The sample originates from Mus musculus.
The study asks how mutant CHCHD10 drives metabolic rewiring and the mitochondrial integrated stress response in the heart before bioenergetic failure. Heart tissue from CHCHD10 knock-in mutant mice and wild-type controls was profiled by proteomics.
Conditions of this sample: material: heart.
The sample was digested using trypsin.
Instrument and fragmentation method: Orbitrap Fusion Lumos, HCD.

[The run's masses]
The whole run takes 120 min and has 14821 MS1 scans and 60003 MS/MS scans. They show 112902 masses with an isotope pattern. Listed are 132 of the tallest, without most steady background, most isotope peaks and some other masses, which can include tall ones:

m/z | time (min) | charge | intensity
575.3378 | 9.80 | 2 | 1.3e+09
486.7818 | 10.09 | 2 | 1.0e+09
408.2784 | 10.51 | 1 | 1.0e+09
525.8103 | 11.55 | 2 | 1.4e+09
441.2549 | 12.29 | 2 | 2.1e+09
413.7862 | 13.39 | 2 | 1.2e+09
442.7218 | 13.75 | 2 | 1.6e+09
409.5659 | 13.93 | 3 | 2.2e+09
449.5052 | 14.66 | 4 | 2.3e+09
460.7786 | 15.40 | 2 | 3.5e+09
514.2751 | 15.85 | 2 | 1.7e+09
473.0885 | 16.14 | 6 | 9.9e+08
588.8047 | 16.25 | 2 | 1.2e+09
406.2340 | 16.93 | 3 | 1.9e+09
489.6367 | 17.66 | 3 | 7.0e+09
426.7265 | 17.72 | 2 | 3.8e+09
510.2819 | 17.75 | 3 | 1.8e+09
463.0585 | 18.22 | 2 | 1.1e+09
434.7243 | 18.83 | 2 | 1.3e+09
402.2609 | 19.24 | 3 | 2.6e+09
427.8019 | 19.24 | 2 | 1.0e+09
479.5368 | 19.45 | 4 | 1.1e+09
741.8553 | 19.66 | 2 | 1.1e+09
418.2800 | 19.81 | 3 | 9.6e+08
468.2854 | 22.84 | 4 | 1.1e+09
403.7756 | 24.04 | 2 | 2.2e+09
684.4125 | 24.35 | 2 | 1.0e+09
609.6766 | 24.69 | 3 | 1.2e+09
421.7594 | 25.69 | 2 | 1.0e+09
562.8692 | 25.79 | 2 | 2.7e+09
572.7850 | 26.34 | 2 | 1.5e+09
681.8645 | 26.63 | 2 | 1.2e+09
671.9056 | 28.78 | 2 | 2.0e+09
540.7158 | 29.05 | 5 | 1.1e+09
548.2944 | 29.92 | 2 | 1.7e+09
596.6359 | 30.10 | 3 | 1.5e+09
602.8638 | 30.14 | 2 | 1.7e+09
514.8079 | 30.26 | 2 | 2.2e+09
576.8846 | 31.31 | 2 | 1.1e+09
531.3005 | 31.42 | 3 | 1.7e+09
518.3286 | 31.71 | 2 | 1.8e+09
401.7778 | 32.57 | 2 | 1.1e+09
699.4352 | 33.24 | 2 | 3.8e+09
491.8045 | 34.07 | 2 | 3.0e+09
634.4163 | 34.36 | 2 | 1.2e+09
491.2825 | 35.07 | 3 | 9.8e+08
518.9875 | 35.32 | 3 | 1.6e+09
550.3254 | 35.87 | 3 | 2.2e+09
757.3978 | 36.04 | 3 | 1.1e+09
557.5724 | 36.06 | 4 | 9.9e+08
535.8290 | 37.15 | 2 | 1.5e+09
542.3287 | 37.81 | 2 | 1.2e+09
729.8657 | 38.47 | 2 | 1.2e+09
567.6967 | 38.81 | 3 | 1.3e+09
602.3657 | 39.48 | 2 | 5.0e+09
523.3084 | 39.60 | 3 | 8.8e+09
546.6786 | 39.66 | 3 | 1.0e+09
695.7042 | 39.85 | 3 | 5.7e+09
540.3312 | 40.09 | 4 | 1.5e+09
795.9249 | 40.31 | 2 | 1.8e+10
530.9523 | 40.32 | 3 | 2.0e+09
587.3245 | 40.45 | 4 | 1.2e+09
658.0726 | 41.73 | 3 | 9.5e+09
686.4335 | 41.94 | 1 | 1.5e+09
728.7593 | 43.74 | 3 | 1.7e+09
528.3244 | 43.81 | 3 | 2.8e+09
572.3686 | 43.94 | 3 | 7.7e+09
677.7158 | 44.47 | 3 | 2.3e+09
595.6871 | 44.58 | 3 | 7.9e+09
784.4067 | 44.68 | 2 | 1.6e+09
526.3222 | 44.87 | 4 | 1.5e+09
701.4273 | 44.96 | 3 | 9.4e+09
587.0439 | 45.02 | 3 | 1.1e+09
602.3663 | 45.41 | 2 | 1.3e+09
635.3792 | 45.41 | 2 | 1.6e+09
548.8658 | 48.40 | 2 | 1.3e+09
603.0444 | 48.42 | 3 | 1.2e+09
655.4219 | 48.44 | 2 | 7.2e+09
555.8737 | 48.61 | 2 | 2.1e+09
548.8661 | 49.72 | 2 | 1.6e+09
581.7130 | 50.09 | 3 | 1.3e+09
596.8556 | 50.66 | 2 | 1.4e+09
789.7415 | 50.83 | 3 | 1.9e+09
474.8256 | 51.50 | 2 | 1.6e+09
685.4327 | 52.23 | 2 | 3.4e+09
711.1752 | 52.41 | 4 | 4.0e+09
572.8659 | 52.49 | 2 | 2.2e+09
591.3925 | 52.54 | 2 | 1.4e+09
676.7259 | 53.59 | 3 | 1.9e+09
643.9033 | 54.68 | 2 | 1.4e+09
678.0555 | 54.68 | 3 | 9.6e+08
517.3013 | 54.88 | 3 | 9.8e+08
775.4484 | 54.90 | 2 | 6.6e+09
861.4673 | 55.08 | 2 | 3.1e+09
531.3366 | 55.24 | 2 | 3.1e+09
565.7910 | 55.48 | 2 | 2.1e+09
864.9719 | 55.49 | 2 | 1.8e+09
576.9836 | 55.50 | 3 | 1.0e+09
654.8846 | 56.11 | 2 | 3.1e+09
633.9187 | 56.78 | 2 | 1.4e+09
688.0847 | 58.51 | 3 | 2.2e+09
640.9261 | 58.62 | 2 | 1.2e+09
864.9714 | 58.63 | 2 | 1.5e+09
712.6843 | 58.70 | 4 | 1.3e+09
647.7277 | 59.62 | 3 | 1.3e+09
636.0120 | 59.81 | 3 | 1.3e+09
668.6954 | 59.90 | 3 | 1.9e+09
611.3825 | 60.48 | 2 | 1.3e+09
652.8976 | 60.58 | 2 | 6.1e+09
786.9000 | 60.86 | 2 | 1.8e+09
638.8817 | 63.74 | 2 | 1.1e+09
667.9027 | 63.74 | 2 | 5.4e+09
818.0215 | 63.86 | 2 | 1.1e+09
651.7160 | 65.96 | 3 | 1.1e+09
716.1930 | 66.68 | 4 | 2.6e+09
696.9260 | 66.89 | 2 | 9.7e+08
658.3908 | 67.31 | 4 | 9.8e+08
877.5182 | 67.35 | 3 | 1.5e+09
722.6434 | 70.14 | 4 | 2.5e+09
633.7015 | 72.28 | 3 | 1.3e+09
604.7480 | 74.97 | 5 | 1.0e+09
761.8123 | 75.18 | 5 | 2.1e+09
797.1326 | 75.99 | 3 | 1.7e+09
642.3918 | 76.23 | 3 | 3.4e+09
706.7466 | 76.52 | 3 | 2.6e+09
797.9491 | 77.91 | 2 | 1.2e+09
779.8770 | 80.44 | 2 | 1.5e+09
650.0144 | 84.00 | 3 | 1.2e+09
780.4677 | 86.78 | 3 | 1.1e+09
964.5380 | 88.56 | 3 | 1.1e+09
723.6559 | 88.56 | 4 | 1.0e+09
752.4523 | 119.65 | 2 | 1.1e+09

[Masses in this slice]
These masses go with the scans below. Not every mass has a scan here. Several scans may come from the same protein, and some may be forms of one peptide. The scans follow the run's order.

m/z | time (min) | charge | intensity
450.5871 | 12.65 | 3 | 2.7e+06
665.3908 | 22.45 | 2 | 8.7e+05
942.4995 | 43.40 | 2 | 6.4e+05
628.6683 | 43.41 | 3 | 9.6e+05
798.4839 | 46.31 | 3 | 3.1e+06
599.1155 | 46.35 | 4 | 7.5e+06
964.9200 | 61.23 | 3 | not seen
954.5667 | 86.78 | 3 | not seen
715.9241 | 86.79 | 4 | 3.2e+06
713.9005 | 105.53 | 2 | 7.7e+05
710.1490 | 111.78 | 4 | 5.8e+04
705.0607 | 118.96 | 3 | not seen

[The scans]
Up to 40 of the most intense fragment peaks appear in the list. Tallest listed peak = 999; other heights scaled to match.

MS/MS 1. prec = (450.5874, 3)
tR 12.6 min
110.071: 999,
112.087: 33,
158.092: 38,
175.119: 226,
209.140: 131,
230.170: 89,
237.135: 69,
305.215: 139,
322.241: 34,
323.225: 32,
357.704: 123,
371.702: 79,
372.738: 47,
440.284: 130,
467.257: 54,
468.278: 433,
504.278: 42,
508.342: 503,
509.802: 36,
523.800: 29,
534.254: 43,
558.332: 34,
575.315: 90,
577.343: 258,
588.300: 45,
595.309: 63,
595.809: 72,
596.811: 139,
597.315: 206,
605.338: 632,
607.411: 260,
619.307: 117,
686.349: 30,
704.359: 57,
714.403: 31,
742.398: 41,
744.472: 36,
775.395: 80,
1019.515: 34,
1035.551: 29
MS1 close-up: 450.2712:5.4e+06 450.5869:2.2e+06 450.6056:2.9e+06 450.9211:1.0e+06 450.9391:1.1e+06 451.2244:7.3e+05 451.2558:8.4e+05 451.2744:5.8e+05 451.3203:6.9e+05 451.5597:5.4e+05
Candidate sequences:
#1 [TMTpro]-NRAEASLER: 90%
Protein: SUMO-activating enzyme subunit 1 (Sae1, Q9R1T2)
Marked peaks:
110.071: 999 = unknown,
112.087: 33 = Imm-R-17,
158.092: 38 = y1-17,
175.119: 226 = y1,
209.140: 131 = unknown,
230.170: 89 = unknown,
237.135: 69 = unknown,
305.215: 139 = cleaved tag,
322.241: 34 = unknown,
323.225: 32 = unknown,
357.704: 123 = unknown,
371.702: 79 = unknown,
372.738: 47 = unknown,
440.284: 130 = unknown,
467.257: 54 = b6(2+),
468.278: 433 = unknown,
504.278: 42 = y4,
508.342: 503 = unknown,
509.802: 36 = unknown,
523.800: 29 = b7(2+),
534.254: 43 = unknown,
558.332: 34 = b2-17,
575.315: 90 = y5,
577.343: 258 = unknown,
588.300: 45 = unknown,
595.309: 63 = unknown,
595.809: 72 = unknown,
596.811: 139 = unknown,
597.315: 206 = unknown,
605.338: 632 = unknown,
607.411: 260 = unknown,
619.307: 117 = unknown,
686.349: 30 = y6-18,
704.359: 57 = y6,
714.403: 31 = unknown,
742.398: 41 = unknown,
744.472: 36 = unknown,
775.395: 80 = y7,
1019.515: 34 = unknown,
1035.551: 29 = unknown

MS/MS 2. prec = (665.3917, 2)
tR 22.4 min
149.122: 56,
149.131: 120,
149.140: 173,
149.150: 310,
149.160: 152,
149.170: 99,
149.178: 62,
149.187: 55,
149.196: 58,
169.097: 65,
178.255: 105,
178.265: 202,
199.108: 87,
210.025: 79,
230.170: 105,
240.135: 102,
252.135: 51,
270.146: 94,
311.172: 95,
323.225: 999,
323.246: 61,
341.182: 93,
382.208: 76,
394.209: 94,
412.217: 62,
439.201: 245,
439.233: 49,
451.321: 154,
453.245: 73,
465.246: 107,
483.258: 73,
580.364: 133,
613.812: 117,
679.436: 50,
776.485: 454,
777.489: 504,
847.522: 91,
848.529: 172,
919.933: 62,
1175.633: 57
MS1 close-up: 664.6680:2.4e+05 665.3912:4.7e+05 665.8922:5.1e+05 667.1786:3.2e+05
Candidate sequences:
#1 TPAAAAAPVEK[TMTpro]: 99%
Protein: CAP-Gly domain-containing linker protein 1 (Clip1, Q922J3)
Marked peaks:
149.122: 56 = unknown,
149.131: 120 = unknown,
149.140: 173 = unknown,
149.150: 310 = unknown,
149.160: 152 = unknown,
149.170: 99 = unknown,
149.178: 62 = unknown,
149.187: 55 = unknown,
149.196: 58 = unknown,
169.097: 65 = unknown,
178.255: 105 = unknown,
178.265: 202 = unknown,
199.108: 87 = b2,
210.025: 79 = unknown,
230.170: 105 = unknown,
240.135: 102 = int. PAA,
252.135: 51 = b3-18,
270.146: 94 = b3,
311.172: 95 = int. PAAA,
323.225: 999 = unknown,
323.246: 61 = unknown,
341.182: 93 = b4,
382.208: 76 = int. PAAAA,
394.209: 94 = b5-18,
412.217: 62 = b5,
439.201: 245 = unknown,
439.233: 49 = unknown,
451.321: 154 = y1,
453.245: 73 = int. PAAAAA,
465.246: 107 = b6-18,
483.258: 73 = b6,
580.364: 133 = y2,
613.812: 117 = unknown,
679.436: 50 = y3,
776.485: 454 = y4,
777.489: 504 = unknown,
847.522: 91 = y5,
848.529: 172 = unknown,
919.933: 62 = unknown,
1175.633: 57 = unknown

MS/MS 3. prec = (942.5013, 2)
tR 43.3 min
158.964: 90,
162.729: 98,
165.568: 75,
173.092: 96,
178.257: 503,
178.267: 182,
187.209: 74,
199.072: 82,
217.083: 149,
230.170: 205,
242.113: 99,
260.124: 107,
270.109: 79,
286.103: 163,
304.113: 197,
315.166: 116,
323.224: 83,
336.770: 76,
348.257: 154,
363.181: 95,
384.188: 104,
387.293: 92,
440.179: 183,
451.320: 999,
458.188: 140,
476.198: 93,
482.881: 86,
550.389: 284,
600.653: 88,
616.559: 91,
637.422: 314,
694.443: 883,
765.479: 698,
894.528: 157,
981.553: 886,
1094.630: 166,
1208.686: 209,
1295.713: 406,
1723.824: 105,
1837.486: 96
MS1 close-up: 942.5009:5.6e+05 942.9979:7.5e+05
Candidate sequences:
#1 TASESISNLSEAGSVK[TMTpro]: 99%
Protein: CAP-Gly domain-containing linker protein 1 (Clip1, Q922J3)
Marked peaks:
158.964: 90 = unknown,
162.729: 98 = unknown,
165.568: 75 = unknown,
173.092: 96 = b2,
178.257: 503 = unknown,
178.267: 182 = unknown,
187.209: 74 = unknown,
199.072: 82 = int. SE-18,
217.083: 149 = int. SE,
230.170: 205 = unknown,
242.113: 99 = b3-18,
260.124: 107 = b3,
270.109: 79 = unknown,
286.103: 163 = int. SES-18,
304.113: 197 = int. SES,
315.166: 116 = int. ISN,
323.224: 83 = unknown,
336.770: 76 = unknown,
348.257: 154 = unknown,
363.181: 95 = unknown,
384.188: 104 = unknown,
387.293: 92 = unknown,
440.179: 183 = unknown,
451.320: 999 = y1,
458.188: 140 = b5-18,
476.198: 93 = b5,
482.881: 86 = unknown,
550.389: 284 = y2,
600.653: 88 = unknown,
616.559: 91 = unknown,
637.422: 314 = y3,
694.443: 883 = y4,
765.479: 698 = y5,
894.528: 157 = y6,
981.553: 886 = y7,
1094.630: 166 = y8,
1208.686: 209 = y9,
1295.713: 406 = y10,
1723.824: 105 = unknown,
1837.486: 96 = unknown

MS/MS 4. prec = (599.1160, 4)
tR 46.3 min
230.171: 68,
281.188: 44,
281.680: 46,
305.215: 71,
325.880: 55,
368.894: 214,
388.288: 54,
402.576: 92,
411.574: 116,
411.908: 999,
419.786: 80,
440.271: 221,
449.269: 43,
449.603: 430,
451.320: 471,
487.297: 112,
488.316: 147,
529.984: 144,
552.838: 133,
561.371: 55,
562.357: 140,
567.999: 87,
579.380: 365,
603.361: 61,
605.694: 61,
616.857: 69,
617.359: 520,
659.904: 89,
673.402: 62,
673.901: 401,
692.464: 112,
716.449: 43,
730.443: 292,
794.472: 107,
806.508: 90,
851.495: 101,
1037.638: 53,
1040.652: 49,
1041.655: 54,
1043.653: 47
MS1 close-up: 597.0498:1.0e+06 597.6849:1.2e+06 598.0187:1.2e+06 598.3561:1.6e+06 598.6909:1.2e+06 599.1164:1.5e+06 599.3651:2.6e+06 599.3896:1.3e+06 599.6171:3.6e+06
Candidate sequences:
#1 [TMTpro]-TK[TMTpro]HEEILQNLQK[TMTpro]: 99%
Protein: CAP-Gly domain-containing linker protein 1 (Clip1, Q922J3)
Marked peaks:
230.171: 68 = unknown,
281.188: 44 = unknown,
281.680: 46 = y2-17(2+),
305.215: 71 = cleaved tag,
325.880: 55 = b3(3+),
368.894: 214 = b4(3+),
388.288: 54 = unknown,
402.576: 92 = unknown,
411.574: 116 = unknown,
411.908: 999 = b5(3+),
419.786: 80 = b2(2+),
440.271: 221 = unknown,
449.269: 43 = unknown,
449.603: 430 = b6(3+),
451.320: 471 = y1,
487.297: 112 = b7(3+),
488.316: 147 = b3(2+),
529.984: 144 = b8(3+),
552.838: 133 = b4(2+),
561.371: 55 = y2-18,
562.357: 140 = y2-17,
567.999: 87 = b9(3+),
579.380: 365 = y2,
603.361: 61 = unknown,
605.694: 61 = b10(3+),
616.857: 69 = unknown,
617.359: 520 = b5(2+),
659.904: 89 = unknown,
673.402: 62 = unknown,
673.901: 401 = b6(2+),
692.464: 112 = y3,
716.449: 43 = unknown,
730.443: 292 = b7(2+),
794.472: 107 = b8(2+),
806.508: 90 = y4,
851.495: 101 = b9(2+),
1037.638: 53 = unknown,
1040.652: 49 = unknown,
1041.655: 54 = unknown,
1043.653: 47 = unknown

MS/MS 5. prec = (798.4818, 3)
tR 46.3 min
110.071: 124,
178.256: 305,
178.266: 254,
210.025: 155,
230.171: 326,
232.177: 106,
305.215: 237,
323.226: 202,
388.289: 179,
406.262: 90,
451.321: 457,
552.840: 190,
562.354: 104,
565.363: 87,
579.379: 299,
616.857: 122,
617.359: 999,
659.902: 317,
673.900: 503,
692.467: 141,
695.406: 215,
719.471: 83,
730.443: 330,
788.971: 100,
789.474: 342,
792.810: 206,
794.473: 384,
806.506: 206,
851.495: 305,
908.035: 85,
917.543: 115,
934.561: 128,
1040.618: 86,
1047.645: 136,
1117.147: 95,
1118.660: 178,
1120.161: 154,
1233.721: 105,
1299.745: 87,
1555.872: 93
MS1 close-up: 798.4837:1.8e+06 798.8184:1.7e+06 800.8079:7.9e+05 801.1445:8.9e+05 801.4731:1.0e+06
Same neutral mass as scan 4, in a different charge state and at about the same time. The peaks in common include scan 4's b6(2+), b7(2+), b8(2+), b9(2+), y1, y2, y3 and y4.
Candidate sequences:
#1 [TMTpro]-TK[TMTpro]HEEILQNLQK[TMTpro]: 99%
Protein: CAP-Gly domain-containing linker protein 1 (Clip1, Q922J3)
Marked peaks:
110.071: 124 = Imm-H,
178.256: 305 = unknown,
178.266: 254 = unknown,
210.025: 155 = unknown,
230.171: 326 = unknown,
232.177: 106 = unknown,
305.215: 237 = cleaved tag,
323.226: 202 = unknown,
388.289: 179 = unknown,
406.262: 90 = b1,
451.321: 457 = y1,
552.840: 190 = b4(2+),
562.354: 104 = y2-17,
565.363: 87 = unknown,
579.379: 299 = y2,
616.857: 122 = unknown,
617.359: 999 = b5(2+),
659.902: 317 = unknown,
673.900: 503 = b6(2+),
692.467: 141 = y3,
695.406: 215 = unknown,
719.471: 83 = unknown,
730.443: 330 = b7(2+),
788.971: 100 = unknown,
789.474: 342 = y4-17,
792.810: 206 = p-17(3+),
794.473: 384 = b8(2+),
806.506: 206 = y4,
851.495: 305 = b9(2+),
908.035: 85 = b10(2+),
917.543: 115 = y5-17,
934.561: 128 = y5,
1040.618: 86 = unknown,
1047.645: 136 = y6,
1117.147: 95 = unknown,
1118.660: 178 = unknown,
1120.161: 154 = unknown,
1233.721: 105 = b5,
1299.745: 87 = unknown,
1555.872: 93 = y10

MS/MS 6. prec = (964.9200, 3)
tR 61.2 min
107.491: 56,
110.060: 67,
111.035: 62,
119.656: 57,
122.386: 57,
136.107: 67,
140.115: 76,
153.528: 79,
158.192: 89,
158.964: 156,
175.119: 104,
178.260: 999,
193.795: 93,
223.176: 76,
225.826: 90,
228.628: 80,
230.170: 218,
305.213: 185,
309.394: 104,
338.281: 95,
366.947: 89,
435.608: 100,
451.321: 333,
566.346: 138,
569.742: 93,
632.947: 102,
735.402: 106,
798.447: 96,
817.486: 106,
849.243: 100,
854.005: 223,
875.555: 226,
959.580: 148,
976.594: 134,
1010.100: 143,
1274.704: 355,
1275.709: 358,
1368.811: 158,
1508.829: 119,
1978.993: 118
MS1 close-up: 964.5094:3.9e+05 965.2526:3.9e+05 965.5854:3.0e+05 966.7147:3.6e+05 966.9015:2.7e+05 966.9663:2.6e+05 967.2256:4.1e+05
Candidate sequences:
#1 [TMTpro]-LRNELQTDK[TMTpro]PITPLVDK[TMTpro]: 90%
Protein: Damage-control phosphatase ARMT1 (Armt1, A6H630)
Marked peaks:
107.491: 56 = unknown,
110.060: 67 = unknown,
111.035: 62 = unknown,
119.656: 57 = unknown,
122.386: 57 = unknown,
136.107: 67 = unknown,
140.115: 76 = unknown,
153.528: 79 = unknown,
158.192: 89 = unknown,
158.964: 156 = unknown,
175.119: 104 = unknown,
178.260: 999 = unknown,
193.795: 93 = unknown,
223.176: 76 = unknown,
225.826: 90 = unknown,
228.628: 80 = unknown,
230.170: 218 = unknown,
305.213: 185 = cleaved tag,
309.394: 104 = unknown,
338.281: 95 = unknown,
366.947: 89 = unknown,
435.608: 100 = unknown,
451.321: 333 = y1,
566.346: 138 = y2,
569.742: 93 = unknown,
632.947: 102 = unknown,
735.402: 106 = unknown,
798.447: 96 = unknown,
817.486: 106 = b4,
849.243: 100 = unknown,
854.005: 223 = b9(2+),
875.555: 226 = y5,
959.580: 148 = y6-17,
976.594: 134 = y6,
1010.100: 143 = unknown,
1274.704: 355 = b8,
1275.709: 358 = b8 M+1,
1368.811: 158 = unknown,
1508.829: 119 = unknown,
1978.993: 118 = unknown

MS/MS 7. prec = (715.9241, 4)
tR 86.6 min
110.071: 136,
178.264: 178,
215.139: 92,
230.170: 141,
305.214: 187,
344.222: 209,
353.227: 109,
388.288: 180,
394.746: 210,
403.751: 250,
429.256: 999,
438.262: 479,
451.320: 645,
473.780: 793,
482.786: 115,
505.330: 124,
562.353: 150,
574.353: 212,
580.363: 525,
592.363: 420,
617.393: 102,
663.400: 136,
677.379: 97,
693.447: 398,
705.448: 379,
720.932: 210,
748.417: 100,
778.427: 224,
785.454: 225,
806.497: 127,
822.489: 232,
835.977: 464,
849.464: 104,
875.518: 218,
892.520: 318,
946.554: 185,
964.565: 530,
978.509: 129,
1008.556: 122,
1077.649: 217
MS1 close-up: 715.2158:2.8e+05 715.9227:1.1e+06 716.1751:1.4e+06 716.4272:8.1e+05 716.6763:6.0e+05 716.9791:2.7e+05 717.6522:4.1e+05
Candidate sequences:
#1 [TMTpro]-SISLTSALLTEK[TMTpro]DAELEK[TMTpro]: 99%
Protein: CAP-Gly domain-containing linker protein 1 (Clip1, Q922J3)
Marked peaks:
110.071: 136 = unknown,
178.264: 178 = unknown,
215.139: 92 = int. LT,
230.170: 141 = unknown,
305.214: 187 = cleaved tag,
344.222: 209 = unknown,
353.227: 109 = unknown,
388.288: 180 = unknown,
394.746: 210 = unknown,
403.751: 250 = unknown,
429.256: 999 = unknown,
438.262: 479 = y5-18(2+),
451.320: 645 = y1,
473.780: 793 = unknown,
482.786: 115 = unknown,
505.330: 124 = b2,
562.353: 150 = y2-18,
574.353: 212 = b3-18,
580.363: 525 = y2,
592.363: 420 = b3,
617.393: 102 = unknown,
663.400: 136 = int. TEK[TMTpro],
677.379: 97 = int. EK[TMTpro]D,
693.447: 398 = y3,
705.448: 379 = b4,
720.932: 210 = y7(2+),
748.417: 100 = int. EK[TMTpro]DA,
778.427: 224 = int. TEK[TMTpro]D,
785.454: 225 = y8(2+),
806.497: 127 = b5,
822.489: 232 = y4,
835.977: 464 = y9(2+),
849.464: 104 = unknown,
875.518: 218 = b6-18,
892.520: 318 = y10(2+),
946.554: 185 = b7-18,
964.565: 530 = b7,
978.509: 129 = unknown,
1008.556: 122 = y6,
1077.649: 217 = b8

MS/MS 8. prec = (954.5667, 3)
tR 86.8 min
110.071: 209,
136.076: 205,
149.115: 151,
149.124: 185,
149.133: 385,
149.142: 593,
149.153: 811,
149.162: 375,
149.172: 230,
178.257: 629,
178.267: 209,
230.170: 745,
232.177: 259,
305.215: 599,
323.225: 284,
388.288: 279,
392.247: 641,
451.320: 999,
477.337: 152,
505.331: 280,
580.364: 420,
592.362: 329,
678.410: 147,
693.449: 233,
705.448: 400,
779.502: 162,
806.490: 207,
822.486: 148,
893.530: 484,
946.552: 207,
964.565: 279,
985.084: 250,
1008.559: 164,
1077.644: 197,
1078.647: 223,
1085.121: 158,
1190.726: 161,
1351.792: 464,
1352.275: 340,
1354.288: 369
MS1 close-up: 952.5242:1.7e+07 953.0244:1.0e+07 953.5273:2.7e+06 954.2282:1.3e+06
Candidate sequences:
#1 [TMTpro]-SISLTSALLTEK[TMTpro]DAELEK[TMTpro] selected as M+1: 99%
Protein: CAP-Gly domain-containing linker protein 1 (Clip1, Q922J3)
Marked peaks:
110.071: 209 = unknown,
136.076: 205 = unknown,
149.115: 151 = unknown,
149.124: 185 = unknown,
149.133: 385 = unknown,
149.142: 593 = unknown,
149.153: 811 = unknown,
149.162: 375 = unknown,
149.172: 230 = unknown,
178.257: 629 = unknown,
178.267: 209 = unknown,
230.170: 745 = unknown,
232.177: 259 = unknown,
305.215: 599 = cleaved tag,
323.225: 284 = unknown,
388.288: 279 = unknown,
392.247: 641 = b1,
451.320: 999 = y1,
477.337: 152 = a2,
505.331: 280 = b2,
580.364: 420 = y2,
592.362: 329 = b3,
678.410: 147 = unknown,
693.449: 233 = y3,
705.448: 400 = b4,
779.502: 162 = unknown,
806.490: 207 = b5,
822.486: 148 = y4,
893.530: 484 = b6,
946.552: 207 = b7-18,
964.565: 279 = b7,
985.084: 250 = unknown,
1008.559: 164 = y6,
1077.644: 197 = b8,
1078.647: 223 = b8 M+1,
1085.121: 158 = unknown,
1190.726: 161 = b9,
1351.792: 464 = unknown,
1352.275: 340 = unknown,
1354.288: 369 = unknown

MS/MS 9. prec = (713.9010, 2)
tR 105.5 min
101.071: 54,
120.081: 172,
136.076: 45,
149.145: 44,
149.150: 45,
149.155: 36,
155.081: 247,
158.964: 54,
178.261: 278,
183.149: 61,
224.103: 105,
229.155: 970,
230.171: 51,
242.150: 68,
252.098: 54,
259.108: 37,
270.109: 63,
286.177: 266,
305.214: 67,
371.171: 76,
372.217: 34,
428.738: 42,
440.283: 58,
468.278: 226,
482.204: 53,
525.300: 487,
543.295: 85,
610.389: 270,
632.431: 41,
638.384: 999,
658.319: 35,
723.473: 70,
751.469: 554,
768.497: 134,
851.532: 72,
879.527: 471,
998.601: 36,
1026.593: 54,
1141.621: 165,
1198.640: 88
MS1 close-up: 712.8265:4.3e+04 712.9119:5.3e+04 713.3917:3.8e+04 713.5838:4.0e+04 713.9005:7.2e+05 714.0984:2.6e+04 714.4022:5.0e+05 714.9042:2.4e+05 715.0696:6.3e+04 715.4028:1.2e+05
Candidate sequences:
#1 [TMTpro]-YGILQFDGPL: 99%
Protein: Damage-control phosphatase ARMT1 (Armt1, A6H630)
Marked peaks:
101.071: 54 = Imm-Q,
120.081: 172 = Imm-F,
136.076: 45 = Imm-Y,
149.145: 44 = unknown,
149.150: 45 = unknown,
149.155: 36 = unknown,
155.081: 247 = int. GP,
158.964: 54 = unknown,
178.261: 278 = unknown,
183.149: 61 = unknown,
224.103: 105 = unknown,
229.155: 970 = y2,
230.171: 51 = unknown,
242.150: 68 = int. LQ,
252.098: 54 = unknown,
259.108: 37 = unknown,
270.109: 63 = int. DGP,
286.177: 266 = y3,
305.214: 67 = cleaved tag,
371.171: 76 = unknown,
372.217: 34 = unknown,
428.738: 42 = unknown,
440.283: 58 = a1,
468.278: 226 = b1,
482.204: 53 = unknown,
525.300: 487 = b2,
543.295: 85 = unknown,
610.389: 270 = a3,
632.431: 41 = unknown,
638.384: 999 = b3,
658.319: 35 = y6-18,
723.473: 70 = a4,
751.469: 554 = b4,
768.497: 134 = unknown,
851.532: 72 = a5,
879.527: 471 = b5,
998.601: 36 = a6,
1026.593: 54 = b6,
1141.621: 165 = b7,
1198.640: 88 = b8

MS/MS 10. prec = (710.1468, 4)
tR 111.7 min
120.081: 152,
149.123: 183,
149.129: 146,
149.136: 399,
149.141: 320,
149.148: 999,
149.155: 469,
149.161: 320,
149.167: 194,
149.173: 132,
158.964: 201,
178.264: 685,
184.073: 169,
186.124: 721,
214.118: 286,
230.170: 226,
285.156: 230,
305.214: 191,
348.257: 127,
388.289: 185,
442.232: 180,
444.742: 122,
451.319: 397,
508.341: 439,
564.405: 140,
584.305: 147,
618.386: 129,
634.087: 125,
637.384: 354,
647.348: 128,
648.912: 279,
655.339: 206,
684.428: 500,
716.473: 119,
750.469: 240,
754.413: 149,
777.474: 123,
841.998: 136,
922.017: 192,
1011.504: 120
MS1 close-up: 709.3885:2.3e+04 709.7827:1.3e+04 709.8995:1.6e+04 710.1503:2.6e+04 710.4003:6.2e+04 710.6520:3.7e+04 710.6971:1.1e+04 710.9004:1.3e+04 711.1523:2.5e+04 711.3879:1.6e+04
Candidate sequences:
#1 NVAADIAVQLC[Carbamidomethyl]ESVANK[TMTpro]LEGK[TMTpro]: 99%
Protein: Signal recognition particle receptor subunit alpha (Srpra, Q9DBG7)
Marked peaks:
120.081: 152 = unknown,
149.123: 183 = unknown,
149.129: 146 = unknown,
149.136: 399 = unknown,
149.141: 320 = unknown,
149.148: 999 = unknown,
149.155: 469 = unknown,
149.161: 320 = unknown,
149.167: 194 = unknown,
149.173: 132 = unknown,
158.964: 201 = unknown,
178.264: 685 = unknown,
184.073: 169 = unknown,
186.124: 721 = a2,
214.118: 286 = b2,
230.170: 226 = unknown,
285.156: 230 = b3,
305.214: 191 = cleaved tag,
348.257: 127 = unknown,
388.289: 185 = unknown,
442.232: 180 = unknown,
444.742: 122 = unknown,
451.319: 397 = y1,
508.341: 439 = y2,
564.405: 140 = unknown,
584.305: 147 = b6,
618.386: 129 = int. ANK[TMTpro],
634.087: 125 = unknown,
637.384: 354 = y3,
647.348: 128 = unknown,
648.912: 279 = y6(2+),
655.339: 206 = b7,
684.428: 500 = y7(2+),
716.473: 119 = unknown,
750.469: 240 = y4,
754.413: 149 = b8,
777.474: 123 = y9(2+),
841.998: 136 = y10(2+),
922.017: 192 = y11(2+),
1011.504: 120 = unknown

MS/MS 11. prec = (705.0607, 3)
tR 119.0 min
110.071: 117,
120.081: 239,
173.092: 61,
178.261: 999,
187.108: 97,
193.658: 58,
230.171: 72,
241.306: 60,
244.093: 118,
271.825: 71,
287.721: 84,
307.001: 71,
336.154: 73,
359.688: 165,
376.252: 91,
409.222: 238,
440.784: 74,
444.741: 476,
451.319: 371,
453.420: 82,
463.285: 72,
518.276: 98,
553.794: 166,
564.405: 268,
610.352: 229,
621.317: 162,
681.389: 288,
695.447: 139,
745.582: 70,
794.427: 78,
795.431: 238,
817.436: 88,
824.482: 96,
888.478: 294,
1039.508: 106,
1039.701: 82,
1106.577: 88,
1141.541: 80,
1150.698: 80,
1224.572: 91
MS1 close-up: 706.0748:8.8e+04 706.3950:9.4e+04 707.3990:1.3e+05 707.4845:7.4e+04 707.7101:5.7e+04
Candidate sequences: unassigned
Part of the spectrum fits: [TMTpro]-SNDPVAFALAEMLK[TMTpro], charge 3, m/z 705.40; its peaks: 451.32 = y1, 564.41 = y2, 621.32 = b3, 695.45 = y3, 817.44 = b5, 824.48 = y4, 888.48 = b6, 1106.58 = b8

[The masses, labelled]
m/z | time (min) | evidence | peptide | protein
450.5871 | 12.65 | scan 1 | [TMTpro]-NRAEASLER | Sae1
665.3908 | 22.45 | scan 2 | TPAAAAAPVEK[TMTpro] | Clip1
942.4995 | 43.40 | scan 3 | TASESISNLSEAGSVK[TMTpro] | Clip1
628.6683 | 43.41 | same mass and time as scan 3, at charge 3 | TASESISNLSEAGSVK[TMTpro] | Clip1
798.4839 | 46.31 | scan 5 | [TMTpro]-TK[TMTpro]HEEILQNLQK[TMTpro] | Clip1
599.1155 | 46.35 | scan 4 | [TMTpro]-TK[TMTpro]HEEILQNLQK[TMTpro] | Clip1
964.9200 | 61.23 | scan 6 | [TMTpro]-LRNELQTDK[TMTpro]PITPLVDK[TMTpro] | Armt1
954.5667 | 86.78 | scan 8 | [TMTpro]-SISLTSALLTEK[TMTpro]DAELEK[TMTpro] selected as M+1 | Clip1
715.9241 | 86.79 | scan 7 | [TMTpro]-SISLTSALLTEK[TMTpro]DAELEK[TMTpro] | Clip1
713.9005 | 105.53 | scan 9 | [TMTpro]-YGILQFDGPL | Armt1
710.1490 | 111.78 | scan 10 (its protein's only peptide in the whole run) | NVAADIAVQLC[Carbamidomethyl]ESVANK[TMTpro]LEGK[TMTpro] | Srpra (rests on one peptide)
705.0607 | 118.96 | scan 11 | unknown | -

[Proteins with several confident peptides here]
- Scans 2, 3, 4, 5, 7 and 8: 4 peptides of CAP-Gly domain-containing linker protein 1 (Clip1, Q922J3). These scans cover residues 25-35, 190-205, 991-1002 and 1187-1204 of its 1391 residues.
- Scans 6 and 9: 2 peptides of Damage-control phosphatase ARMT1 (Armt1, A6H630). These scans cover residues 65-81 and 430-439 of its 439 residues.